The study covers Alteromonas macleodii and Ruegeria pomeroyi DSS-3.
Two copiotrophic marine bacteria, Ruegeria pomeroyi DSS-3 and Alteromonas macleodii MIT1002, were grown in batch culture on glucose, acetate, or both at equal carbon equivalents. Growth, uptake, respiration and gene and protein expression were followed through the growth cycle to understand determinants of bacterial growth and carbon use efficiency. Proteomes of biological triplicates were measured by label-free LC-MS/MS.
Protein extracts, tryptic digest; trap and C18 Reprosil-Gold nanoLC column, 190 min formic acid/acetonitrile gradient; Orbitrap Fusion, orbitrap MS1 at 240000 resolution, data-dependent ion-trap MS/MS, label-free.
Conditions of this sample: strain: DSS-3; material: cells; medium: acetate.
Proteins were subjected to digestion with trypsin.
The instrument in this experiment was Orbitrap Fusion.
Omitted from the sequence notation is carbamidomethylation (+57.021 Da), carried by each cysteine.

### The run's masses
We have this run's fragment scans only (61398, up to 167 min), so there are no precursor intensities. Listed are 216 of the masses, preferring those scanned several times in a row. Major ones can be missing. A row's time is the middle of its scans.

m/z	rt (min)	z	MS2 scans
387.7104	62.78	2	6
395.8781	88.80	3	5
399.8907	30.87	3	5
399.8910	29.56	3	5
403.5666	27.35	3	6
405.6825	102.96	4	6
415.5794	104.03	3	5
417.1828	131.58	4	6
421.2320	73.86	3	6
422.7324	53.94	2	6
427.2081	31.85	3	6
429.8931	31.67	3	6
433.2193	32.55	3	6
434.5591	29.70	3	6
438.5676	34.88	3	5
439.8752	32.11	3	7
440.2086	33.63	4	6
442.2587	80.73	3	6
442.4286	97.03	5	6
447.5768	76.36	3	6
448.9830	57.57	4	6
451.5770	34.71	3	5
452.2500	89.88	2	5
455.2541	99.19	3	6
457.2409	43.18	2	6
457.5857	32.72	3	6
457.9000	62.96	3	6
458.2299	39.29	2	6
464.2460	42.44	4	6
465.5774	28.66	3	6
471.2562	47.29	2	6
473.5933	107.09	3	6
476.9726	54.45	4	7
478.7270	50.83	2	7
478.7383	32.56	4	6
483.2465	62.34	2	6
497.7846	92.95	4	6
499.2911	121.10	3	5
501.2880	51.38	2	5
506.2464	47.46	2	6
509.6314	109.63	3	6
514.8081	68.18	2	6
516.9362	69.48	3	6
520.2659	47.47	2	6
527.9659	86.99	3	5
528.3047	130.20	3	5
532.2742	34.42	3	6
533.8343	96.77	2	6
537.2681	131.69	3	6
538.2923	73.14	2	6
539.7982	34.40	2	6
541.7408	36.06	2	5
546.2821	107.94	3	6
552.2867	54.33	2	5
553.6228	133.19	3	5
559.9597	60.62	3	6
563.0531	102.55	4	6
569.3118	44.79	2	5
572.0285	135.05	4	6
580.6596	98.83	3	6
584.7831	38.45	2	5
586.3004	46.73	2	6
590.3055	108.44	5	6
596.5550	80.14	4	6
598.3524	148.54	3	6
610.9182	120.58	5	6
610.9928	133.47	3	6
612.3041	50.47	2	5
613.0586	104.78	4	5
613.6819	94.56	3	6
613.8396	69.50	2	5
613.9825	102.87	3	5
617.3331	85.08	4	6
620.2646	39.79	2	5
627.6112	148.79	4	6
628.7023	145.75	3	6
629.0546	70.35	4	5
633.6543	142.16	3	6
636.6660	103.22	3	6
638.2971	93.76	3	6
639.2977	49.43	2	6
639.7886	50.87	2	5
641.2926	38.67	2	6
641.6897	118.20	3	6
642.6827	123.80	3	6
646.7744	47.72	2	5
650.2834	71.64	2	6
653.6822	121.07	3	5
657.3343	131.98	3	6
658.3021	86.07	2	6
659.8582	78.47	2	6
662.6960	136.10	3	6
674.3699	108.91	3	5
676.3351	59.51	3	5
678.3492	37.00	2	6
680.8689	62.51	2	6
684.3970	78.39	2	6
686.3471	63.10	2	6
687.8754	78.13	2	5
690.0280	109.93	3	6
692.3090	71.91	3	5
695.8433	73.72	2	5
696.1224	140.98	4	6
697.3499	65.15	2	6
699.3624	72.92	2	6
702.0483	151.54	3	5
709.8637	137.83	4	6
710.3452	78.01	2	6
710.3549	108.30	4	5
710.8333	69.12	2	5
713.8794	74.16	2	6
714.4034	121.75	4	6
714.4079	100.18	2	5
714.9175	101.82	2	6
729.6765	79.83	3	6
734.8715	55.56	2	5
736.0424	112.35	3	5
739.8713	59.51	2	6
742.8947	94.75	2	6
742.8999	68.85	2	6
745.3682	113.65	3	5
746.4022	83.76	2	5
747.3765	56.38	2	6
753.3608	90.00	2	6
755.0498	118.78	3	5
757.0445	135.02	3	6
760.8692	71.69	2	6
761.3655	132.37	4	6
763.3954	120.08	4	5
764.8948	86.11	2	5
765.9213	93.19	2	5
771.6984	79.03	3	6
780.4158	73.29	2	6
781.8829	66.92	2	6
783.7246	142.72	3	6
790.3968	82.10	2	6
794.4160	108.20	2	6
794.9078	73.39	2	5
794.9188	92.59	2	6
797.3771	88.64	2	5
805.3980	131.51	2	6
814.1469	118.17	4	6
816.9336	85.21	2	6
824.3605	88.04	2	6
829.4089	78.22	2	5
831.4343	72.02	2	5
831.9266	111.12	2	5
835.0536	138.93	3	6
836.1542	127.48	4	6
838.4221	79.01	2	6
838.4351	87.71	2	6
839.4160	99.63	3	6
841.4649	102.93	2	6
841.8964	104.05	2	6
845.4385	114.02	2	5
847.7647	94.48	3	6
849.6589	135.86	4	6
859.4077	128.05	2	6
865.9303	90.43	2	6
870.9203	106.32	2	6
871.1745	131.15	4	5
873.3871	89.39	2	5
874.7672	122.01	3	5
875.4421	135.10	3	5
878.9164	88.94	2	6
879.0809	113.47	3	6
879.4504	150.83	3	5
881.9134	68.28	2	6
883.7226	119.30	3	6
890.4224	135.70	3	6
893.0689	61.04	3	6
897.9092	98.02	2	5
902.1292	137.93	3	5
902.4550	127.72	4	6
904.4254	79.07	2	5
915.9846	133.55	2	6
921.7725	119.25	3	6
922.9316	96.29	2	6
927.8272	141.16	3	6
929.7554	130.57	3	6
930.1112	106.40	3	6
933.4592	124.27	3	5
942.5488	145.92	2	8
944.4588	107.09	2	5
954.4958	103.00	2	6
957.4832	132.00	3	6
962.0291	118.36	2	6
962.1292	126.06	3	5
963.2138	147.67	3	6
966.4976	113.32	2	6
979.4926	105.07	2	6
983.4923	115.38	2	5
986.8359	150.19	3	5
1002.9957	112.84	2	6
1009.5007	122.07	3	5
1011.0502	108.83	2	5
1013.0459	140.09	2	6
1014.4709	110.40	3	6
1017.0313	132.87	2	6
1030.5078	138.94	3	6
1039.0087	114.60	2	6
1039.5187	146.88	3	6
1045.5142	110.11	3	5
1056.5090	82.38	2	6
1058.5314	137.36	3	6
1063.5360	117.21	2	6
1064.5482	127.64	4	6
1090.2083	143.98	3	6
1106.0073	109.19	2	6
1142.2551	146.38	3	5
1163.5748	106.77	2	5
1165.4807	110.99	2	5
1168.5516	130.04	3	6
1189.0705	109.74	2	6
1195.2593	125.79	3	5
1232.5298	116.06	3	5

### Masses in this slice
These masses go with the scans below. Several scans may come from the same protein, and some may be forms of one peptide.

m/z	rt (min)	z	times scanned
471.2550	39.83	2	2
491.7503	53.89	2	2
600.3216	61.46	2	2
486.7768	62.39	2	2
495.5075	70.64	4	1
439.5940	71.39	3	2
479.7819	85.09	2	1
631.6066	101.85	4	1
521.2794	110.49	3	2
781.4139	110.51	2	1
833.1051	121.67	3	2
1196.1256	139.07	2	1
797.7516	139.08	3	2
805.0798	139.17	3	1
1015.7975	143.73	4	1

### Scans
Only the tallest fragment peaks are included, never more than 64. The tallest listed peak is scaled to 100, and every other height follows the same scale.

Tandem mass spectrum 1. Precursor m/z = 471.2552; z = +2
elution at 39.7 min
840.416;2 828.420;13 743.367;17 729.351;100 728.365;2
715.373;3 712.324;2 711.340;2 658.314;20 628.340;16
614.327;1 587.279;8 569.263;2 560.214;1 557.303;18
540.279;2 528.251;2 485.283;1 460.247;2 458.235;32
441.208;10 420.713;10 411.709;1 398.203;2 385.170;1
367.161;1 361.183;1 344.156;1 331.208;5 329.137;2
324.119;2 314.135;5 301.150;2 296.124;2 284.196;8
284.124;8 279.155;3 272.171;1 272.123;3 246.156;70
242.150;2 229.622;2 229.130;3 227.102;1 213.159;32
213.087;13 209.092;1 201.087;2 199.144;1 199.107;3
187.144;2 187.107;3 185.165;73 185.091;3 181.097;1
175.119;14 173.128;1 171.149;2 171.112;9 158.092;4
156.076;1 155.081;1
Best candidate: IVAAEPDAR [0.99]
Source protein: Dihydrofolate synthase/folylpolyglutamate synthase (folC, Q5LLV3)
Peak labels:
840.416;2[?] 828.420;13[y8+] 743.367;17[?] 729.351;100[y7+] 728.365;2[?]
715.373;3[?] 712.324;2[y7-NH3+] 711.340;2[y7-H2O+] 658.314;20[y6+] 628.340;16[?]
614.327;1[?] 587.279;8[y5+] 569.263;2[y5-H2O+] 560.214;1[?] 557.303;18[?]
540.279;2[?] 528.251;2[?] 485.283;1[?] 460.247;2[?] 458.235;32[y4+]
441.208;10[y4-NH3+] 420.713;10[?] 411.709;1[?] 398.203;2[?] 385.170;1[?]
367.161;1[?] 361.183;1[y3+] 344.156;1[y3-NH3+] 331.208;5[?] 329.137;2[?]
324.119;2[?] 314.135;5[?] 301.150;2[?] 296.124;2[?] 284.196;8[b3+]
284.124;8[int. PDA] 279.155;3[?] 272.171;1[?] 272.123;3[int. AAE] 246.156;70[y2+]
242.150;2[int. VAA] 229.622;2[y4++] 229.130;3[y2-NH3+] 227.102;1[int. EP] 213.159;32[b2+]
213.087;13[int. PD] 209.092;1[int. EP-H2O] 201.087;2[int. AE] 199.144;1[?] 199.107;3[int. EP-CO]
187.144;2[?] 187.107;3[?] 185.165;73[a2+] 185.091;3[int. PD-CO] 181.097;1[?]
175.119;14[y1+] 173.128;1[?] 171.149;2[?] 171.112;9[int. VA] 158.092;4[y1-NH3+]
156.076;1[?] 155.081;1[?]

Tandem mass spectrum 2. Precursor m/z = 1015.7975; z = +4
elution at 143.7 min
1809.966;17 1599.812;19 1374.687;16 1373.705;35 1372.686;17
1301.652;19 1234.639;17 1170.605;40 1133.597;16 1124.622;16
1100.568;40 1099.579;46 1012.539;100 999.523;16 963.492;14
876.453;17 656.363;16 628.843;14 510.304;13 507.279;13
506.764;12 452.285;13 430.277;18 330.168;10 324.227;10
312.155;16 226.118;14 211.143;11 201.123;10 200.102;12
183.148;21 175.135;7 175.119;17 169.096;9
Best candidate: no reliable match

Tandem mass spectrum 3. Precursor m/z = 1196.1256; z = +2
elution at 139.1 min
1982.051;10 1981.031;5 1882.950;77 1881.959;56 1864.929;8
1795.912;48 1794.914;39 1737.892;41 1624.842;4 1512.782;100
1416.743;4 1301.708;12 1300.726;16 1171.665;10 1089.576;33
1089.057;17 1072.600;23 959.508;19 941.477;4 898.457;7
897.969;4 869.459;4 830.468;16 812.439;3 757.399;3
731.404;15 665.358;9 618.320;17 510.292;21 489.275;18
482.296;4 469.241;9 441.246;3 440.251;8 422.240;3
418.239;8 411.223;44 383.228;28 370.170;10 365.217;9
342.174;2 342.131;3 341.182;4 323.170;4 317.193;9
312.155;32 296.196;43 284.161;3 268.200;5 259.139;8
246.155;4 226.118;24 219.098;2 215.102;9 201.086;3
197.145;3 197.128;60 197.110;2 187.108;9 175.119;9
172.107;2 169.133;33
Best candidate: DVPVVSGPQPDEVLEVIEATAAR [0.99]
Source protein: Dihydrofolate synthase/folylpolyglutamate synthase (folC, Q5LLV3)
Peak labels:
1982.051;10[y19+ iso1] 1981.031;5[y19+] 1882.950;77[y18+ iso1] 1881.959;56[y18+] 1864.929;8[y18-NH3+]
1795.912;48[y17+ iso1] 1794.914;39[y17+] 1737.892;41[y16+] 1624.842;4[?] 1512.782;100[y14+]
1416.743;4[?] 1301.708;12[?] 1300.726;16[y12+] 1171.665;10[y11+] 1089.576;33[?]
1089.057;17[y21++] 1072.600;23[y10+] 959.508;19[y9+] 941.477;4[y18++] 898.457;7[?]
897.969;4[y17++] 869.459;4[y16++] 830.468;16[y8+] 812.439;3[?] 757.399;3[?]
731.404;15[y7+] 665.358;9[?] 618.320;17[y6+] 510.292;21[b5+] 489.275;18[y5+]
482.296;4[a5+] 469.241;9[?] 441.246;3[?] 440.251;8[int. PVVSG] 422.240;3[?]
418.239;8[y4+] 411.223;44[b4+] 383.228;28[a4+] 370.170;10[int. SGPQ] 365.217;9[?]
342.174;2[?] 342.131;3[int. PDE] 341.182;4[int. VSGP] 323.170;4[int. PQP] 317.193;9[y3+]
312.155;32[b3+] 296.196;43[int. VPV] 284.161;3[a3+] 268.200;5[?] 259.139;8[?]
246.155;4[y2+] 226.118;24[int. PQ] 219.098;2[?] 215.102;9[b2+] 201.086;3[int. EA]
197.145;3[?] 197.128;60[int. VP] 197.110;2[?] 187.108;9[a2+] 175.119;9[y1+]
172.107;2[?] 169.133;33[int. VP-CO]

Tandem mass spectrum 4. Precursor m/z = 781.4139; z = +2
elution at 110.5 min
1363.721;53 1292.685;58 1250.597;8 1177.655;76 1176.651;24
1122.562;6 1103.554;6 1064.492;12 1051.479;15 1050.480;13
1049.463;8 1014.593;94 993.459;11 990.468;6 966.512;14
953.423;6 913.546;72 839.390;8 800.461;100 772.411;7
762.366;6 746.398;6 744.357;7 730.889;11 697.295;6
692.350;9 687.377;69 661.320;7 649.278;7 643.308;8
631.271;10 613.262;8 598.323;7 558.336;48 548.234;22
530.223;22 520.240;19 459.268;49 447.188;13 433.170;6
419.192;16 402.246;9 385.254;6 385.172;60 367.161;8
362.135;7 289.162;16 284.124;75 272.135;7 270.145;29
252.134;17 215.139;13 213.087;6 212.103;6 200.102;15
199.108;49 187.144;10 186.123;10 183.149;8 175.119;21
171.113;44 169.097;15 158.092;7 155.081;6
Best candidate: TPADYTLLEVGLGGR [0.99]
Source protein: Dihydrofolate synthase/folylpolyglutamate synthase (folC, Q5LLV3)
Peak labels:
1363.721;53[y13+] 1292.685;58[y12+] 1250.597;8[?] 1177.655;76[y11+] 1176.651;24[?]
1122.562;6[?] 1103.554;6[b10+] 1064.492;12[?] 1051.479;15[?] 1050.480;13[?]
1049.463;8[?] 1014.593;94[y10+] 993.459;11[?] 990.468;6[?] 966.512;14[?]
953.423;6[?] 913.546;72[y9+] 839.390;8[?] 800.461;100[y8+] 772.411;7[prec-H2O++]
762.366;6[b7+] 746.398;6[?] 744.357;7[b7-H2O+] 730.889;11[y14++] 697.295;6[?]
692.350;9[?] 687.377;69[y7+] 661.320;7[int. PADYTL] 649.278;7[b6+] 643.308;8[?]
631.271;10[b6-H2O+] 613.262;8[?] 598.323;7[?] 558.336;48[y6+] 548.234;22[b5+]
530.223;22[b5-H2O+] 520.240;19[a5+] 459.268;49[y5+] 447.188;13[int. PADY] 433.170;6[?]
419.192;16[?] 402.246;9[y4+] 385.254;6[?] 385.172;60[b4+] 367.161;8[b4-H2O+]
362.135;7[?] 289.162;16[y3+] 284.124;75[int. PAD] 272.135;7[y3-NH3+] 270.145;29[b3+]
252.134;17[b3-H2O+] 215.139;13[int. TL] 213.087;6[?] 212.103;6[?] 200.102;15[?]
199.108;49[b2+] 187.144;10[int. TL-CO] 186.123;10[?] 183.149;8[?] 175.119;21[y1+]
171.113;44[a2+] 169.097;15[int. PA] 158.092;7[y1-NH3+] 155.081;6[?]
Looks chimeric with: LDEAMHPLTLMATGIYGKPLPNQNGAPLR [z=4] - y3+ 385.254, b6+ 697.295, y9+ 966.512, y11+ 1176.651

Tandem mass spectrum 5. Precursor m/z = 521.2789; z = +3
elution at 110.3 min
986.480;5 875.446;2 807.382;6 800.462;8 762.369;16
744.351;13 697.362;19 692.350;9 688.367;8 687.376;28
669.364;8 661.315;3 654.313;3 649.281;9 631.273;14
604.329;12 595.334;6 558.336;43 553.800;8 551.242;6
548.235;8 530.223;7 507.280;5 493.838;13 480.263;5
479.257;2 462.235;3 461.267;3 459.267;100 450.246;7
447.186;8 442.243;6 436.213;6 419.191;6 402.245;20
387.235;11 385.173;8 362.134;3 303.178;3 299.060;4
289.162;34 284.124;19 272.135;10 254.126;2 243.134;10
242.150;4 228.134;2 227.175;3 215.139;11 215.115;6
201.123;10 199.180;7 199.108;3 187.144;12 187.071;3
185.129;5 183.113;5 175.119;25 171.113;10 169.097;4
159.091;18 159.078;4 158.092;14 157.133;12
Same neutral mass as scan 4, in a different charge state and at about the same time. Recurring here: that scan's b7+, y1+, y3+, y4+, y5+, y6+, y7+ and y8+.
Best candidate: TPADYTLLEVGLGGR [0.99]
Source protein: Dihydrofolate synthase/folylpolyglutamate synthase (folC, Q5LLV3)
Peak labels:
986.480;5[b9-H2O+] 875.446;2[b8+] 807.382;6[?] 800.462;8[y8+] 762.369;16[b7+]
744.351;13[b7-H2O+] 697.362;19[?] 692.350;9[?] 688.367;8[?] 687.376;28[y7+]
669.364;8[y7-H2O+] 661.315;3[int. PADYTL] 654.313;3[?] 649.281;9[b6+] 631.273;14[b6-H2O+]
604.329;12[?] 595.334;6[?] 558.336;43[y6+] 553.800;8[?] 551.242;6[?]
548.235;8[b5+] 530.223;7[b5-H2O+] 507.280;5[?] 493.838;13[?] 480.263;5[?]
479.257;2[?] 462.235;3[?] 461.267;3[?] 459.267;100[y5+] 450.246;7[?]
447.186;8[int. PADY] 442.243;6[y5-NH3+] 436.213;6[?] 419.191;6[?] 402.245;20[y4+]
387.235;11[?] 385.173;8[b4+] 362.134;3[?] 303.178;3[?] 299.060;4[?]
289.162;34[y3+] 284.124;19[int. PAD] 272.135;10[y3-NH3+] 254.126;2[?] 243.134;10[int. LE]
242.150;4[a3+] 228.134;2[int. GLG] 227.175;3[int. LL] 215.139;11[int. TL] 215.115;6[y2-NH3+]
201.123;10[?] 199.180;7[int. LL-CO] 199.108;3[b2+] 187.144;12[int. TL-CO] 187.071;3[int. AD]
185.129;5[?] 183.113;5[?] 175.119;25[y1+] 171.113;10[a2+] 169.097;4[int. PA]
159.091;18[?] 159.078;4[int. AD-CO] 158.092;14[y1-NH3+] 157.133;12[?]

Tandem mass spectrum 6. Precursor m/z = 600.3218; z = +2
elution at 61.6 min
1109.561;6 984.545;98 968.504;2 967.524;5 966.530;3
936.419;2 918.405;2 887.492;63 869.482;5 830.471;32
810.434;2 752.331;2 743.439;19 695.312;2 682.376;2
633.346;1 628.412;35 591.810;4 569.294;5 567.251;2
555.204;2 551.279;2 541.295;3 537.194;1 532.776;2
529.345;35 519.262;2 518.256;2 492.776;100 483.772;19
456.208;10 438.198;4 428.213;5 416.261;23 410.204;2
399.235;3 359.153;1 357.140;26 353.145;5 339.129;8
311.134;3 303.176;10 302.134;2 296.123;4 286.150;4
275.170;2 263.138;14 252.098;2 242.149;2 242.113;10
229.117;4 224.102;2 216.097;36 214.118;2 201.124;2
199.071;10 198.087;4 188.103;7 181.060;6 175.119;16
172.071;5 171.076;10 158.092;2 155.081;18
Best candidate: TNPGSDVILQR [0.99]
Source protein: Dihydrofolate synthase/folylpolyglutamate synthase (folC, Q5LLV3)
Peak labels:
1109.561;6[?] 984.545;98[y9+] 968.504;2[?] 967.524;5[y9-NH3+] 966.530;3[y9-H2O+]
936.419;2[?] 918.405;2[?] 887.492;63[y8+] 869.482;5[y8-H2O+] 830.471;32[y7+]
810.434;2[?] 752.331;2[?] 743.439;19[y6+] 695.312;2[?] 682.376;2[?]
633.346;1[?] 628.412;35[y5+] 591.810;4[prec-NH3++] 569.294;5[int. PGSDVI] 567.251;2[?]
555.204;2[b6-NH3+] 551.279;2[?] 541.295;3[?] 537.194;1[?] 532.776;2[?]
529.345;35[y4+] 519.262;2[?] 518.256;2[?] 492.776;100[y9++] 483.772;19[y9-H2O++]
456.208;10[int. PGSDV] 438.198;4[?] 428.213;5[?] 416.261;23[y3+] 410.204;2[?]
399.235;3[y3-NH3+] 359.153;1[int. GSDV] 357.140;26[int. PGSD] 353.145;5[b4-NH3+] 339.129;8[?]
311.134;3[?] 303.176;10[y2+] 302.134;2[int. SDV] 296.123;4[b3-NH3+] 286.150;4[y2-NH3+]
275.170;2[?] 263.138;14[?] 252.098;2[?] 242.149;2[int. LQ] 242.113;10[int. PGS]
229.117;4[?] 224.102;2[int. PGS-H2O] 216.097;36[b2+] 214.118;2[?] 201.124;2[?]
199.071;10[b2-NH3+] 198.087;4[b2-H2O+] 188.103;7[a2+] 181.060;6[?] 175.119;16[y1+]
172.071;5[?] 171.076;10[?] 158.092;2[y1-NH3+] 155.081;18[int. PG]

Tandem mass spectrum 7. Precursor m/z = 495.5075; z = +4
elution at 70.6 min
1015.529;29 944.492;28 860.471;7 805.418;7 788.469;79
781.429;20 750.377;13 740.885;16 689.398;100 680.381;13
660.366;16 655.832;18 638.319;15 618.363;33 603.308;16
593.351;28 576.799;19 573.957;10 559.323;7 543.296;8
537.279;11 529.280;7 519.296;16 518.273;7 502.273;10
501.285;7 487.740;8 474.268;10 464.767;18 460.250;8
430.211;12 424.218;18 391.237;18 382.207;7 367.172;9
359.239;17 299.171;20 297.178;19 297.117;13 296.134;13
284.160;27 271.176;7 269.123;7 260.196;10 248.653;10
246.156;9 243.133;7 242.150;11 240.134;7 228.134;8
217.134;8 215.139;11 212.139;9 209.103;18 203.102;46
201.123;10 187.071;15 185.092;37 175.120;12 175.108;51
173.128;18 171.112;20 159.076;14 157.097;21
Best candidate: AGIEGAGLSAHAYTSPHLAR [0.99]
Source protein: Dihydrofolate synthase/folylpolyglutamate synthase (folC, Q5LLV3)
Peak labels:
1015.529;29[y9+] 944.492;28[y8+] 860.471;7[?] 805.418;7[?] 788.469;79[?]
781.429;20[y7+] 750.377;13[?] 740.885;16[y14++] 689.398;100[?] 680.381;13[y6+]
660.366;16[?] 655.832;18[y12++] 638.319;15[?] 618.363;33[?] 603.308;16[y11-H2O++]
593.351;28[y5+] 576.799;19[y10++] 573.957;10[?] 559.323;7[?] 543.296;8[?]
537.279;11[?] 529.280;7[?] 519.296;16[?] 518.273;7[?] 502.273;10[?]
501.285;7[?] 487.740;8[?] 474.268;10[?] 464.767;18[?] 460.250;8[?]
430.211;12[?] 424.218;18[?] 391.237;18[?] 382.207;7[?] 367.172;9[int. SAHA]
359.239;17[y3+] 299.171;20[int. GAGL] 297.178;19[y5++] 297.117;13[?] 296.134;13[int. SAH]
284.160;27[?] 271.176;7[?] 269.123;7[?] 260.196;10[?] 248.653;10[y4++]
246.156;9[y2+] 243.133;7[?] 242.150;11[b3+] 240.134;7[?] 228.134;8[?]
217.134;8[?] 215.139;11[?] 212.139;9[?] 209.103;18[?] 203.102;46[?]
201.123;10[?] 187.071;15[?] 185.092;37[?] 175.120;12[y1+] 175.108;51[?]
173.128;18[?] 171.112;20[?] 159.076;14[?] 157.097;21[?]
Looks chimeric with: TTVAVQMLK [z=2] - b2+ 203.102, y2+ 260.196, y3+ 391.237, y4+ 519.296, y5+ 618.363, y6+ 689.398, y7+ 788.469

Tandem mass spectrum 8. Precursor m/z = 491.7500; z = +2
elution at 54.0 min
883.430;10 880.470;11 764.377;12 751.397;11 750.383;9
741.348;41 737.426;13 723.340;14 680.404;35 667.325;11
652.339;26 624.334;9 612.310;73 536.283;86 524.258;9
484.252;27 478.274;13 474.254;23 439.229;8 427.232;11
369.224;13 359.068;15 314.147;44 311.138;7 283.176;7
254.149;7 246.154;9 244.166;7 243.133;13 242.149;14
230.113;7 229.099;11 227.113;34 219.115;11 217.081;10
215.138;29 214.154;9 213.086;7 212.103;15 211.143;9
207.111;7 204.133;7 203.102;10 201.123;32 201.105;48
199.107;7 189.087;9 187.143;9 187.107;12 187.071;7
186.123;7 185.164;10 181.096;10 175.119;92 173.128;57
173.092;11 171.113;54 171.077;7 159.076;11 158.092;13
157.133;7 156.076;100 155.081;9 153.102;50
Best candidate: AGIEGAGLSAH [0.99]
Source protein: Dihydrofolate synthase/folylpolyglutamate synthase (folC, Q5LLV3)
Peak labels:
883.430;10[?] 880.470;11[?] 764.377;12[?] 751.397;11[?] 750.383;9[?]
741.348;41[y8+] 737.426;13[?] 723.340;14[y8-H2O+] 680.404;35[?] 667.325;11[?]
652.339;26[?] 624.334;9[?] 612.310;73[y7+] 536.283;86[?] 524.258;9[?]
484.252;27[y5+] 478.274;13[?] 474.254;23[?] 439.229;8[?] 427.232;11[y4+]
369.224;13[?] 359.068;15[?] 314.147;44[y3+] 311.138;7[?] 283.176;7[?]
254.149;7[?] 246.154;9[?] 244.166;7[?] 243.133;13[?] 242.149;14[b3+]
230.113;7[?] 229.099;11[?] 227.113;34[y2+] 219.115;11[?] 217.081;10[?]
215.138;29[?] 214.154;9[a3+] 213.086;7[?] 212.103;15[?] 211.143;9[?]
207.111;7[?] 204.133;7[?] 203.102;10[?] 201.123;32[?] 201.105;48[?]
199.107;7[?] 189.087;9[?] 187.143;9[?] 187.107;12[?] 187.071;7[?]
186.123;7[?] 185.164;10[?] 181.096;10[?] 175.119;92[?] 173.128;57[?]
173.092;11[?] 171.113;54[?] 171.077;7[?] 159.076;11[?] 158.092;13[?]
157.133;7[?] 156.076;100[y1+] 155.081;9[?] 153.102;50[?]

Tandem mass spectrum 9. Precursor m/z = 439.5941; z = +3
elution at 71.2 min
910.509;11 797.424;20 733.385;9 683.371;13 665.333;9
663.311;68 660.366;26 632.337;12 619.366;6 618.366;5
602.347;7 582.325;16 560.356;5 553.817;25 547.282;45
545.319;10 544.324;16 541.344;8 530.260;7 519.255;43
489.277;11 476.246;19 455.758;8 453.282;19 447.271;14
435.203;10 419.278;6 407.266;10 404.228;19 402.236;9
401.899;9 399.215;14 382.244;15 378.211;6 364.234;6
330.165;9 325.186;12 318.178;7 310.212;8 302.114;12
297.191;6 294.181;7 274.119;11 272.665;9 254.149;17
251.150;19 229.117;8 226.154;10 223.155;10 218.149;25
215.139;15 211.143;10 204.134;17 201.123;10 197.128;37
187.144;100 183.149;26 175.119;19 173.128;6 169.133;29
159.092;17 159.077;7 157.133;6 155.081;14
Best candidate: LPPVIHIAGTNGK [0.99]
Source protein: Dihydrofolate synthase/folylpolyglutamate synthase (folC, Q5LLV3)
Peak labels:
910.509;11[y9+] 797.424;20[y8+] 733.385;9[?] 683.371;13[?] 665.333;9[?]
663.311;68[?] 660.366;26[y7+] 632.337;12[?] 619.366;6[?] 618.366;5[?]
602.347;7[y12++] 582.325;16[?] 560.356;5[int. PVIHI] 553.817;25[y11++] 547.282;45[y6+]
545.319;10[?] 544.324;16[int. PPVIH] 541.344;8[?] 530.260;7[y6-NH3+] 519.255;43[?]
489.277;11[?] 476.246;19[y5+] 455.758;8[y9++] 453.282;19[?] 447.271;14[int. PVIH]
435.203;10[?] 419.278;6[?] 407.266;10[b4+] 404.228;19[?] 402.236;9[y12+++ iso1]
401.899;9[y12+++] 399.215;14[y8++] 382.244;15[?] 378.211;6[?] 364.234;6[int. IHI]
330.165;9[?] 325.186;12[?] 318.178;7[y3+] 310.212;8[int. PVI] 302.114;12[?]
297.191;6[?] 294.181;7[int. PPV] 274.119;11[?] 272.665;9[?] 254.149;17[?]
251.150;19[?] 229.117;8[?] 226.154;10[?] 223.155;10[?] 218.149;25[?]
215.139;15[?] 211.143;10[b2+] 204.134;17[y2+] 201.123;10[?] 197.128;37[?]
187.144;100[?] 183.149;26[a2+] 175.119;19[?] 173.128;6[?] 169.133;29[?]
159.092;17[?] 159.077;7[?] 157.133;6[?] 155.081;14[?]
Looks chimeric with: KPGVAETIDWAK [z=3] - y2+ 218.149, b2+ 226.154, b4+ 382.244, y3+ 404.228, b5+ 453.282, y4+ 519.255, b6+ 582.325, y5+ 632.337, b7+ 683.371, y6+ 733.385

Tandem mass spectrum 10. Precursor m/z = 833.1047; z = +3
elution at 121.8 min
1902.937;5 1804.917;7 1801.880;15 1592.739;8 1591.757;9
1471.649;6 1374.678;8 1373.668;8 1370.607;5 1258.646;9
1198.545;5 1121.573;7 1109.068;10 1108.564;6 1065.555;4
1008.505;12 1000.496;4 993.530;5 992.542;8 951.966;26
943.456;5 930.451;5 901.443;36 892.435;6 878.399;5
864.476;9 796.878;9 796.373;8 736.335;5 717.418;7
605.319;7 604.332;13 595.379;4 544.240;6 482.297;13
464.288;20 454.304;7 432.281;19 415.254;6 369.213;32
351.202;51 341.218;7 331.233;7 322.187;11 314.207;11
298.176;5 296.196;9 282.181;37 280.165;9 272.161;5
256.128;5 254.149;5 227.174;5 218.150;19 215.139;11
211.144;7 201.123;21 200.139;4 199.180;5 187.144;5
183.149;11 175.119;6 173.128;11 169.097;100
Best candidate: PALSIITPISMDHEQFLGDTLAK [0.99]
Source protein: Dihydrofolate synthase/folylpolyglutamate synthase (folC, Q5LLV3)
Peak labels:
1902.937;5[y17+] 1804.917;7[?] 1801.880;15[y16+] 1592.739;8[?] 1591.757;9[y14+]
1471.649;6[?] 1374.678;8[y12+ iso1] 1373.668;8[y12+] 1370.607;5[?] 1258.646;9[y11+]
1198.545;5[?] 1121.573;7[y10+] 1109.068;10[y20++ iso1] 1108.564;6[y20++] 1065.555;4[?]
1008.505;12[y18++] 1000.496;4[?] 993.530;5[?] 992.542;8[y9+] 951.966;26[y17++]
943.456;5[y17-NH3++] 930.451;5[?] 901.443;36[y16++] 892.435;6[y16-H2O++] 878.399;5[?]
864.476;9[y8+] 796.878;9[y14++ iso1] 796.373;8[y14++] 736.335;5[?] 717.418;7[y7+]
605.319;7[?] 604.332;13[y6+] 595.379;4[b6+] 544.240;6[int. PISMD] 482.297;13[b5+]
464.288;20[b5-H2O+] 454.304;7[a5+] 432.281;19[y4+] 415.254;6[y4-NH3+] 369.213;32[b4+]
351.202;51[b4-H2O+] 341.218;7[a4+] 331.233;7[y3+] 322.187;11[?] 314.207;11[y3-NH3+]
298.176;5[int. PIS] 296.196;9[?] 282.181;37[b3+] 280.165;9[int. PIS-H2O] 272.161;5[int. ALS]
256.128;5[?] 254.149;5[int. ALS-H2O] 227.174;5[int. II] 218.150;19[y2+] 215.139;11[int. IT]
211.144;7[int. PI] 201.123;21[y2-NH3+] 200.139;4[y2-H2O+] 199.180;5[int. II-CO] 187.144;5[int. IT-CO]
183.149;11[int. PI-CO] 175.119;6[?] 173.128;11[?] 169.097;100[b2+]

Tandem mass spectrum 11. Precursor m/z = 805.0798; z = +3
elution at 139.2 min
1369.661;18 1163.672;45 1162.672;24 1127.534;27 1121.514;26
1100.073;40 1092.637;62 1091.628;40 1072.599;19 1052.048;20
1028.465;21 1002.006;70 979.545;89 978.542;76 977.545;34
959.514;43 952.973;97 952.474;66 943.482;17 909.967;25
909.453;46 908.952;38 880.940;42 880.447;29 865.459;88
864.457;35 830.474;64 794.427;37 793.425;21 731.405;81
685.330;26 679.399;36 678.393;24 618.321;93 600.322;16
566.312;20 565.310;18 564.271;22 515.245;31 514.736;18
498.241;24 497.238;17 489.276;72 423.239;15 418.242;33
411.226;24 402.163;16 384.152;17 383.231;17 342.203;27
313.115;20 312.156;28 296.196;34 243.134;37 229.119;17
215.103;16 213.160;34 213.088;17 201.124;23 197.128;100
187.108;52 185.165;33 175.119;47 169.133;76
Compared with scan 3, the neutral mass is about 21.98 Da heavier. The peaks in common include that scan's y1+, y4+, y5+, y6+, y7+, y8+, y9+ and y10+. Moved by the same mass, divided by the ion's charge: that scan's y16++ to 880.447, y17++ to 908.952, y18++ to 952.474.
Best candidate: DVPVVSGPQPDEVLEVIEATAAR + a sodium ion in place of a proton (+21.982 Da) (site open) [0.90]
Source protein: Dihydrofolate synthase/folylpolyglutamate synthase (folC, Q5LLV3)
Peak labels:
1369.661;18[?] 1163.672;45[?] 1162.672;24[?] 1127.534;27[?] 1121.514;26[?]
1100.073;40[y21++] 1092.637;62[?] 1091.628;40[?] 1072.599;19[y10+] 1052.048;20[?]
1028.465;21[?] 1002.006;70[y19++] 979.545;89[?] 978.542;76[?] 977.545;34[?]
959.514;43[y9+] 952.973;97[y18++ iso1] 952.474;66[y18++] 943.482;17[?] 909.967;25[?]
909.453;46[y17++ iso1] 908.952;38[y17++] 880.940;42[?] 880.447;29[y16++] 865.459;88[?]
864.457;35[?] 830.474;64[y8+] 794.427;37[?] 793.425;21[?] 731.405;81[y7+]
685.330;26[?] 679.399;36[?] 678.393;24[?] 618.321;93[y6+] 600.322;16[?]
566.312;20[?] 565.310;18[?] 564.271;22[?] 515.245;31[?] 514.736;18[?]
498.241;24[?] 497.238;17[?] 489.276;72[y5+] 423.239;15[?] 418.242;33[y4+]
411.226;24[b4+] 402.163;16[?] 384.152;17[?] 383.231;17[a4+] 342.203;27[int. EVL]
313.115;20[?] 312.156;28[b3+] 296.196;34[int. VPV] 243.134;37[?] 229.119;17[?]
215.103;16[b2+] 213.160;34[?] 213.088;17[?] 201.124;23[?] 197.128;100[?]
187.108;52[a2+] 185.165;33[?] 175.119;47[y1+] 169.133;76[?]

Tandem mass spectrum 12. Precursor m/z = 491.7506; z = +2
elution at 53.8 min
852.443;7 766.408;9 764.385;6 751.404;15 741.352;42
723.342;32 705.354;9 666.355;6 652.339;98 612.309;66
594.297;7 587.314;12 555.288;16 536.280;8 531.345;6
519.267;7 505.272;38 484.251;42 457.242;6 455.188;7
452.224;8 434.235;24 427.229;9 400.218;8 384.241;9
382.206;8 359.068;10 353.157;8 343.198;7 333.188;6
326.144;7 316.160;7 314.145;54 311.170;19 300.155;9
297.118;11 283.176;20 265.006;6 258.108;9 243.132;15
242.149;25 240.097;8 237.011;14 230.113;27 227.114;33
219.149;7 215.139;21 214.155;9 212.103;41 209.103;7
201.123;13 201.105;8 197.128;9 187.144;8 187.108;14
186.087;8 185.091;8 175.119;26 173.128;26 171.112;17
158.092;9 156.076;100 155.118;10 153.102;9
Same precursor as scan 8 and at about the same time. Shared peaks include scan 8's b3+, y1+, y2+, y3+, y4+, y5+, y7+ and y8+.
Best candidate: AGIEGAGLSAH [0.99]
Source protein: Dihydrofolate synthase/folylpolyglutamate synthase (folC, Q5LLV3)
Peak labels:
852.443;7[?] 766.408;9[?] 764.385;6[?] 751.404;15[?] 741.352;42[y8+]
723.342;32[y8-H2O+] 705.354;9[?] 666.355;6[?] 652.339;98[?] 612.309;66[y7+]
594.297;7[y7-H2O+] 587.314;12[?] 555.288;16[y6+] 536.280;8[?] 531.345;6[?]
519.267;7[?] 505.272;38[?] 484.251;42[y5+] 457.242;6[?] 455.188;7[?]
452.224;8[?] 434.235;24[?] 427.229;9[y4+] 400.218;8[?] 384.241;9[?]
382.206;8[?] 359.068;10[?] 353.157;8[?] 343.198;7[?] 333.188;6[?]
326.144;7[?] 316.160;7[?] 314.145;54[y3+] 311.170;19[?] 300.155;9[int. GIE]
297.118;11[?] 283.176;20[?] 265.006;6[?] 258.108;9[int. EGA] 243.132;15[?]
242.149;25[b3+] 240.097;8[int. EGA-H2O] 237.011;14[?] 230.113;27[?] 227.114;33[y2+]
219.149;7[?] 215.139;21[?] 214.155;9[a3+] 212.103;41[?] 209.103;7[y2-H2O+]
201.123;13[?] 201.105;8[?] 197.128;9[?] 187.144;8[?] 187.108;14[?]
186.087;8[int. GAG] 185.091;8[?] 175.119;26[?] 173.128;26[?] 171.112;17[?]
158.092;9[?] 156.076;100[y1+] 155.118;10[?] 153.102;9[?]

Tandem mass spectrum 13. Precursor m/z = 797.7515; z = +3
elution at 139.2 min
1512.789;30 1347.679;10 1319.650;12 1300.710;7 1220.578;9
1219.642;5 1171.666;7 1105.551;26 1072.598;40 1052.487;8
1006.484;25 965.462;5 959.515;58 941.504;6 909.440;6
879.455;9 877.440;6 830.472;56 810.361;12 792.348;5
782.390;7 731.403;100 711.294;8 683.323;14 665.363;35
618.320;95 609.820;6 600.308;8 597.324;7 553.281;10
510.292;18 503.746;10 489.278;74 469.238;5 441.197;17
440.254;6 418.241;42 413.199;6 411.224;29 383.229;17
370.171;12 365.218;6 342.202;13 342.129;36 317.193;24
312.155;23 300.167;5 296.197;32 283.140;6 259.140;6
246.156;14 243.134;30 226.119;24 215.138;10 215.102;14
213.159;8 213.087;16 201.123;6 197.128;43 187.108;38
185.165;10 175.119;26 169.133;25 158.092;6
Same neutral mass as scan 3, at another charge and at about the same time. Recurring here: scan 3's y6+, y7+, y8+, y9+, y10+, y11+, y12+ and y14+.
Best candidate: DVPVVSGPQPDEVLEVIEATAAR [0.99]
Source protein: Dihydrofolate synthase/folylpolyglutamate synthase (folC, Q5LLV3)
Peak labels:
1512.789;30[y14+] 1347.679;10[?] 1319.650;12[b13+] 1300.710;7[y12+] 1220.578;9[b12+]
1219.642;5[?] 1171.666;7[y11+] 1105.551;26[?] 1072.598;40[y10+] 1052.487;8[?]
1006.484;25[?] 965.462;5[?] 959.515;58[y9+] 941.504;6[y9-H2O+] 909.440;6[?]
879.455;9[b9+] 877.440;6[?] 830.472;56[y8+] 810.361;12[?] 792.348;5[?]
782.390;7[?] 731.403;100[y7+] 711.294;8[?] 683.323;14[int. PDEVLE] 665.363;35[?]
618.320;95[y6+] 609.820;6[?] 600.308;8[y6-H2O+] 597.324;7[b6+] 553.281;10[?]
510.292;18[b5+] 503.746;10[?] 489.278;74[y5+] 469.238;5[?] 441.197;17[int. PDEV]
440.254;6[?] 418.241;42[y4+] 413.199;6[?] 411.224;29[b4+] 383.229;17[a4+]
370.171;12[int. SGPQ] 365.218;6[?] 342.202;13[int. EVL] 342.129;36[int. PDE] 317.193;24[y3+]
312.155;23[b3+] 300.167;5[y3-NH3+] 296.197;32[int. VPV] 283.140;6[int. GPQ] 259.140;6[?]
246.156;14[y2+] 243.134;30[int. LE] 226.119;24[int. PQ] 215.138;10[int. LE-CO] 215.102;14[b2+]
213.159;8[int. VL] 213.087;16[int. PD] 201.123;6[?] 197.128;43[int. VP] 187.108;38[a2+]
185.165;10[int. VL-CO] 175.119;26[y1+] 169.133;25[int. VP-CO] 158.092;6[y1-NH3+]

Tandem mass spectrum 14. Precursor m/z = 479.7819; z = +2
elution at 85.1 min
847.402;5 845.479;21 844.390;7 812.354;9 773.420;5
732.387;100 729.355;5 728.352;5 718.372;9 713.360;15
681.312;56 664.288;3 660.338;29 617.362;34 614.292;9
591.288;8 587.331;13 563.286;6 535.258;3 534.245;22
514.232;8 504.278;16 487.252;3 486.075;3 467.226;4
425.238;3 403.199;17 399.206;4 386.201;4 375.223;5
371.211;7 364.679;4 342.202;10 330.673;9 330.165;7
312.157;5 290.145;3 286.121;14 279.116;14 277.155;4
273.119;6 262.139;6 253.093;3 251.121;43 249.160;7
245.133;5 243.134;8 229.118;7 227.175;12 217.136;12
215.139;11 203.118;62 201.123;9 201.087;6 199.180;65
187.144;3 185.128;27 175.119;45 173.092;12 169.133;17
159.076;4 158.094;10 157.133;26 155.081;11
Best candidate: IIDLTLDR [0.99]
Source protein: Dihydrofolate synthase/folylpolyglutamate synthase (folC, Q5LLV3)
Peak labels:
847.402;5[?] 845.479;21[y7+] 844.390;7[?] 812.354;9[?] 773.420;5[?]
732.387;100[y6+] 729.355;5[?] 728.352;5[?] 718.372;9[?] 713.360;15[?]
681.312;56[?] 664.288;3[?] 660.338;29[?] 617.362;34[y5+] 614.292;9[?]
591.288;8[?] 587.331;13[?] 563.286;6[?] 535.258;3[?] 534.245;22[?]
514.232;8[?] 504.278;16[y4+] 487.252;3[y4-NH3+] 486.075;3[?] 467.226;4[?]
425.238;3[?] 403.199;17[?] 399.206;4[?] 386.201;4[y3-NH3+] 375.223;5[?]
371.211;7[?] 364.679;4[?] 342.202;10[b3+] 330.673;9[?] 330.165;7[int. DLT]
312.157;5[int. DLT-H2O] 290.145;3[y2+] 286.121;14[?] 279.116;14[?] 277.155;4[?]
273.119;6[y2-NH3+] 262.139;6[?] 253.093;3[?] 251.121;43[?] 249.160;7[?]
245.133;5[?] 243.134;8[?] 229.118;7[?] 227.175;12[b2+] 217.136;12[?]
215.139;11[?] 203.118;62[?] 201.123;9[?] 201.087;6[?] 199.180;65[a2+]
187.144;3[?] 185.128;27[?] 175.119;45[y1+] 173.092;12[?] 169.133;17[?]
159.076;4[?] 158.094;10[y1-NH3+] 157.133;26[?] 155.081;11[?]

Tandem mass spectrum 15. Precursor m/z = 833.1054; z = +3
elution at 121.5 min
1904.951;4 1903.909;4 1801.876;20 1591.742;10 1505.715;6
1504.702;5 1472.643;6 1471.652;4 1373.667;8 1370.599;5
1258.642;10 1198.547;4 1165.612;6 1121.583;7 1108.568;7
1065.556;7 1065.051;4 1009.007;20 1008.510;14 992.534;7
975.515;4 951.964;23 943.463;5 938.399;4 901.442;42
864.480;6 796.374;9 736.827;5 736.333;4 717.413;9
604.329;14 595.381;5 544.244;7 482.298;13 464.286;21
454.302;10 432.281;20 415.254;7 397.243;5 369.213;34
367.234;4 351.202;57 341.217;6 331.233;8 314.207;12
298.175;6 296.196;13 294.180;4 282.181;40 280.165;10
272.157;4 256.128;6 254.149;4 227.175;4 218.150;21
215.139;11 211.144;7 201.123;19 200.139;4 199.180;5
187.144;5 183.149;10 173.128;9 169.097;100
The same precursor as scan 10 and at about the same time. Shared peaks include that scan's y12+, y14+, y14++, y16+, y16++, y17++, y18++ and y20++.
Best candidate: PALSIITPISMDHEQFLGDTLAK [0.99]
Source protein: Dihydrofolate synthase/folylpolyglutamate synthase (folC, Q5LLV3)
Peak labels:
1904.951;4[?] 1903.909;4[?] 1801.876;20[y16+] 1591.742;10[y14+] 1505.715;6[y13+ iso1]
1504.702;5[y13+] 1472.643;6[?] 1471.652;4[?] 1373.667;8[y12+] 1370.599;5[?]
1258.642;10[y11+] 1198.547;4[?] 1165.612;6[?] 1121.583;7[y10+] 1108.568;7[y20++]
1065.556;7[y19++ iso1] 1065.051;4[y19++] 1009.007;20[y18++ iso1] 1008.510;14[y18++] 992.534;7[y9+]
975.515;4[y9-NH3+] 951.964;23[y17++] 943.463;5[?] 938.399;4[?] 901.442;42[y16++]
864.480;6[y8+] 796.374;9[y14++] 736.827;5[?] 736.333;4[?] 717.413;9[y7+]
604.329;14[y6+] 595.381;5[b6+] 544.244;7[int. PISMD] 482.298;13[b5+] 464.286;21[b5-H2O+]
454.302;10[a5+] 432.281;20[y4+] 415.254;7[y4-NH3+] 397.243;5[?] 369.213;34[b4+]
367.234;4[?] 351.202;57[b4-H2O+] 341.217;6[a4+] 331.233;8[y3+] 314.207;12[y3-NH3+]
298.175;6[int. PIS] 296.196;13[?] 294.180;4[?] 282.181;40[b3+] 280.165;10[int. PIS-H2O]
272.157;4[?] 256.128;6[?] 254.149;4[?] 227.175;4[int. II] 218.150;21[y2+]
215.139;11[int. IT] 211.144;7[int. PI] 201.123;19[y2-NH3+] 200.139;4[y2-H2O+] 199.180;5[int. II-CO]
187.144;5[int. IT-CO] 183.149;10[int. PI-CO] 173.128;9[?] 169.097;100[b2+]

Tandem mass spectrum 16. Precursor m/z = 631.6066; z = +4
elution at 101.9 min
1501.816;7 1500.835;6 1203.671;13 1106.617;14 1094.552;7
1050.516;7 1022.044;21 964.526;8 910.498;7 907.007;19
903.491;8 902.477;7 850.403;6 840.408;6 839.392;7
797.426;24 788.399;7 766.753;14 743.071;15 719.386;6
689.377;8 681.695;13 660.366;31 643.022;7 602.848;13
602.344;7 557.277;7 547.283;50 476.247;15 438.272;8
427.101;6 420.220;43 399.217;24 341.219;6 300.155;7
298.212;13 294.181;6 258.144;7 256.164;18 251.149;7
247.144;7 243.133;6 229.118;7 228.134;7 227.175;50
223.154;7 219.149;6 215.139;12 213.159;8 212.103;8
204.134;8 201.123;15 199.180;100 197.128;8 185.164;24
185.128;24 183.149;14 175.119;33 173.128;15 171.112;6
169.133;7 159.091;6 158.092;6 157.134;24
Compared with scan 9, the neutral mass is about 1206.64 Da heavier. Shared peaks include scan 9's y2+, y5+, y6+, y7+, y8+, y8++ and y12++.
Best candidate: LLAALDNPQDRLPPVIHIAGTNGK [0.99]
Source protein: Dihydrofolate synthase/folylpolyglutamate synthase (folC, Q5LLV3)
Peak labels:
1501.816;7[?] 1500.835;6[?] 1203.671;13[?] 1106.617;14[?] 1094.552;7[?]
1050.516;7[?] 1022.044;21[?] 964.526;8[?] 910.498;7[?] 907.007;19[y17++]
903.491;8[?] 902.477;7[?] 850.403;6[?] 840.408;6[?] 839.392;7[?]
797.426;24[y8+] 788.399;7[?] 766.753;14[?] 743.071;15[?] 719.386;6[?]
689.377;8[?] 681.695;13[?] 660.366;31[y7+] 643.022;7[y18+++] 602.848;13[?]
602.344;7[y12++] 557.277;7[?] 547.283;50[y6+] 476.247;15[y5+] 438.272;8[?]
427.101;6[?] 420.220;43[?] 399.217;24[y8++] 341.219;6[?] 300.155;7[int. ALD]
298.212;13[b3+] 294.181;6[int. PPV] 258.144;7[?] 256.164;18[int. LAA] 251.149;7[int. IH]
247.144;7[?] 243.133;6[?] 229.118;7[int. LD] 228.134;7[?] 227.175;50[b2+]
223.154;7[int. IH-CO] 219.149;6[?] 215.139;12[?] 213.159;8[int. VI] 212.103;8[int. NP]
204.134;8[y2+] 201.123;15[int. LD-CO] 199.180;100[a2+] 197.128;8[int. PV] 185.164;24[int. VI-CO]
185.128;24[int. LA] 183.149;14[?] 175.119;33[?] 173.128;15[?] 171.112;6[?]
169.133;7[int. PV-CO] 159.091;6[?] 158.092;6[?] 157.134;24[int. LA-CO]

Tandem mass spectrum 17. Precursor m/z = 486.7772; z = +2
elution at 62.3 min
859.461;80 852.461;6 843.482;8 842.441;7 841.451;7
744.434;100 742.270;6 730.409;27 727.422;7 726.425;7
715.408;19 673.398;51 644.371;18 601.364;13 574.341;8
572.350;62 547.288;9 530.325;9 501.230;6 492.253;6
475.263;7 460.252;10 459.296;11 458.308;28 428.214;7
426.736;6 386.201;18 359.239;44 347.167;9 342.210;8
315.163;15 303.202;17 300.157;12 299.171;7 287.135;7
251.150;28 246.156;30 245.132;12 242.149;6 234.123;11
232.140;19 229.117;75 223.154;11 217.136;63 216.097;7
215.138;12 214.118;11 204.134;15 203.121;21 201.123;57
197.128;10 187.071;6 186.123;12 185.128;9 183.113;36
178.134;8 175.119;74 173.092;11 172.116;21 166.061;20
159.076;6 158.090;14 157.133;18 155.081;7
Best candidate: LDATNVIAR [0.99]
Source protein: Dihydrofolate synthase/folylpolyglutamate synthase (folC, Q5LLV3)
Peak labels:
859.461;80[y8+] 852.461;6[?] 843.482;8[?] 842.441;7[y8-NH3+] 841.451;7[y8-H2O+]
744.434;100[y7+] 742.270;6[?] 730.409;27[?] 727.422;7[?] 726.425;7[y7-H2O+]
715.408;19[?] 673.398;51[y6+] 644.371;18[?] 601.364;13[?] 574.341;8[?]
572.350;62[y5+] 547.288;9[?] 530.325;9[?] 501.230;6[?] 492.253;6[?]
475.263;7[?] 460.252;10[?] 459.296;11[?] 458.308;28[y4+] 428.214;7[?]
426.736;6[?] 386.201;18[int. ATNV] 359.239;44[y3+] 347.167;9[?] 342.210;8[y3-NH3+]
315.163;15[int. TNV] 303.202;17[?] 300.157;12[b3+] 299.171;7[?] 287.135;7[int. ATN]
251.150;28[?] 246.156;30[y2+] 245.132;12[?] 242.149;6[?] 234.123;11[?]
232.140;19[?] 229.117;75[b2+] 223.154;11[?] 217.136;63[?] 216.097;7[int. TN]
215.138;12[?] 214.118;11[int. NV] 204.134;15[?] 203.121;21[?] 201.123;57[a2+]
197.128;10[?] 187.071;6[int. DA] 186.123;12[int. NV-CO] 185.128;9[int. IA] 183.113;36[?]
178.134;8[?] 175.119;74[y1+] 173.092;11[int. AT] 172.116;21[?] 166.061;20[?]
159.076;6[int. DA-CO] 158.090;14[y1-NH3+] 157.133;18[int. IA-CO] 155.081;7[int. AT-H2O]

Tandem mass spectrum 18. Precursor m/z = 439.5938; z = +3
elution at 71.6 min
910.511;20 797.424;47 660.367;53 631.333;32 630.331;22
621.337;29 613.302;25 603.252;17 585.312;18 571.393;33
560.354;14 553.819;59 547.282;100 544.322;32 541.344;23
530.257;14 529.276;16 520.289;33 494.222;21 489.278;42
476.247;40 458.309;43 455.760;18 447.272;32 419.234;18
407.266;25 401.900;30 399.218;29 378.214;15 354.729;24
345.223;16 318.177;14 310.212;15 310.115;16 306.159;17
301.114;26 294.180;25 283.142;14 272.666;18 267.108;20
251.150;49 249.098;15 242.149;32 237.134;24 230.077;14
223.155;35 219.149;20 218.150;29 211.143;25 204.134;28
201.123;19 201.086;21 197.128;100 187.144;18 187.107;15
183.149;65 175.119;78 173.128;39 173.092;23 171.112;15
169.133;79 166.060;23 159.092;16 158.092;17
Same precursor as scan 9 and at about the same time. Recurring here: scan 9's y6+, y7+, y8+, y8++, y9+, y9++, y11++ and y12+++.
Best candidate: LPPVIHIAGTNGK [0.99]
Source protein: Dihydrofolate synthase/folylpolyglutamate synthase (folC, Q5LLV3)
Peak labels:
910.511;20[y9+] 797.424;47[y8+] 660.367;53[y7+] 631.333;32[?] 630.331;22[?]
621.337;29[?] 613.302;25[?] 603.252;17[?] 585.312;18[?] 571.393;33[?]
560.354;14[int. PVIHI] 553.819;59[y11++] 547.282;100[y6+] 544.322;32[int. PPVIH] 541.344;23[?]
530.257;14[y6-NH3+] 529.276;16[y6-H2O+] 520.289;33[?] 494.222;21[?] 489.278;42[?]
476.247;40[y5+] 458.309;43[?] 455.760;18[y9++] 447.272;32[int. PVIH] 419.234;18[?]
407.266;25[b4+] 401.900;30[y12+++] 399.218;29[y8++] 378.214;15[?] 354.729;24[?]
345.223;16[?] 318.177;14[y3+] 310.212;15[int. PVI] 310.115;16[?] 306.159;17[?]
301.114;26[?] 294.180;25[int. PPV] 283.142;14[?] 272.666;18[?] 267.108;20[?]
251.150;49[?] 249.098;15[?] 242.149;32[int. IAG] 237.134;24[?] 230.077;14[?]
223.155;35[?] 219.149;20[?] 218.150;29[?] 211.143;25[b2+] 204.134;28[y2+]
201.123;19[?] 201.086;21[?] 197.128;100[?] 187.144;18[?] 187.107;15[y2-NH3+]
183.149;65[a2+] 175.119;78[?] 173.128;39[?] 173.092;23[?] 171.112;15[?]
169.133;79[?] 166.060;23[?] 159.092;16[?] 158.092;17[?]

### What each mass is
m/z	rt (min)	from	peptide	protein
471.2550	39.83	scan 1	IVAAEPDAR	folC
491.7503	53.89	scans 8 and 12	AGIEGAGLSAH	folC
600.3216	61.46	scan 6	TNPGSDVILQR	folC
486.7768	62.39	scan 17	LDATNVIAR	folC
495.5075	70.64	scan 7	AGIEGAGLSAHAYTSPHLAR	folC
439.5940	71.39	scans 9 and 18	LPPVIHIAGTNGK	folC
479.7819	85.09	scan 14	IIDLTLDR	folC
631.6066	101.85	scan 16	LLAALDNPQDRLPPVIHIAGTNGK	folC
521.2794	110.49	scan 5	TPADYTLLEVGLGGR	folC
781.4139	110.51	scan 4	TPADYTLLEVGLGGR	folC
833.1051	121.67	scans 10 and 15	PALSIITPISMDHEQFLGDTLAK	folC
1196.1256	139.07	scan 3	DVPVVSGPQPDEVLEVIEATAAR	folC
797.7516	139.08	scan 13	DVPVVSGPQPDEVLEVIEATAAR	folC
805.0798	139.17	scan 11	DVPVVSGPQPDEVLEVIEATAAR with a sodium ion in place of a proton (+21.982 Da) (unlocalised)	folC
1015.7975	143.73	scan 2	unknown	-

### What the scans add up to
- Scans 1, 3, 4, 5, 6, 7, 8, 9, 10, 11, 12, 13, 14, 15, 16, 17 and 18: 11 peptides of Dihydrofolate synthase/folylpolyglutamate synthase (folC, Q5LLV3). These scans cover residues 2-12, 20-27, 31-54, 63-82, 132-178, 190-212 and 398-406 of its 424 residues.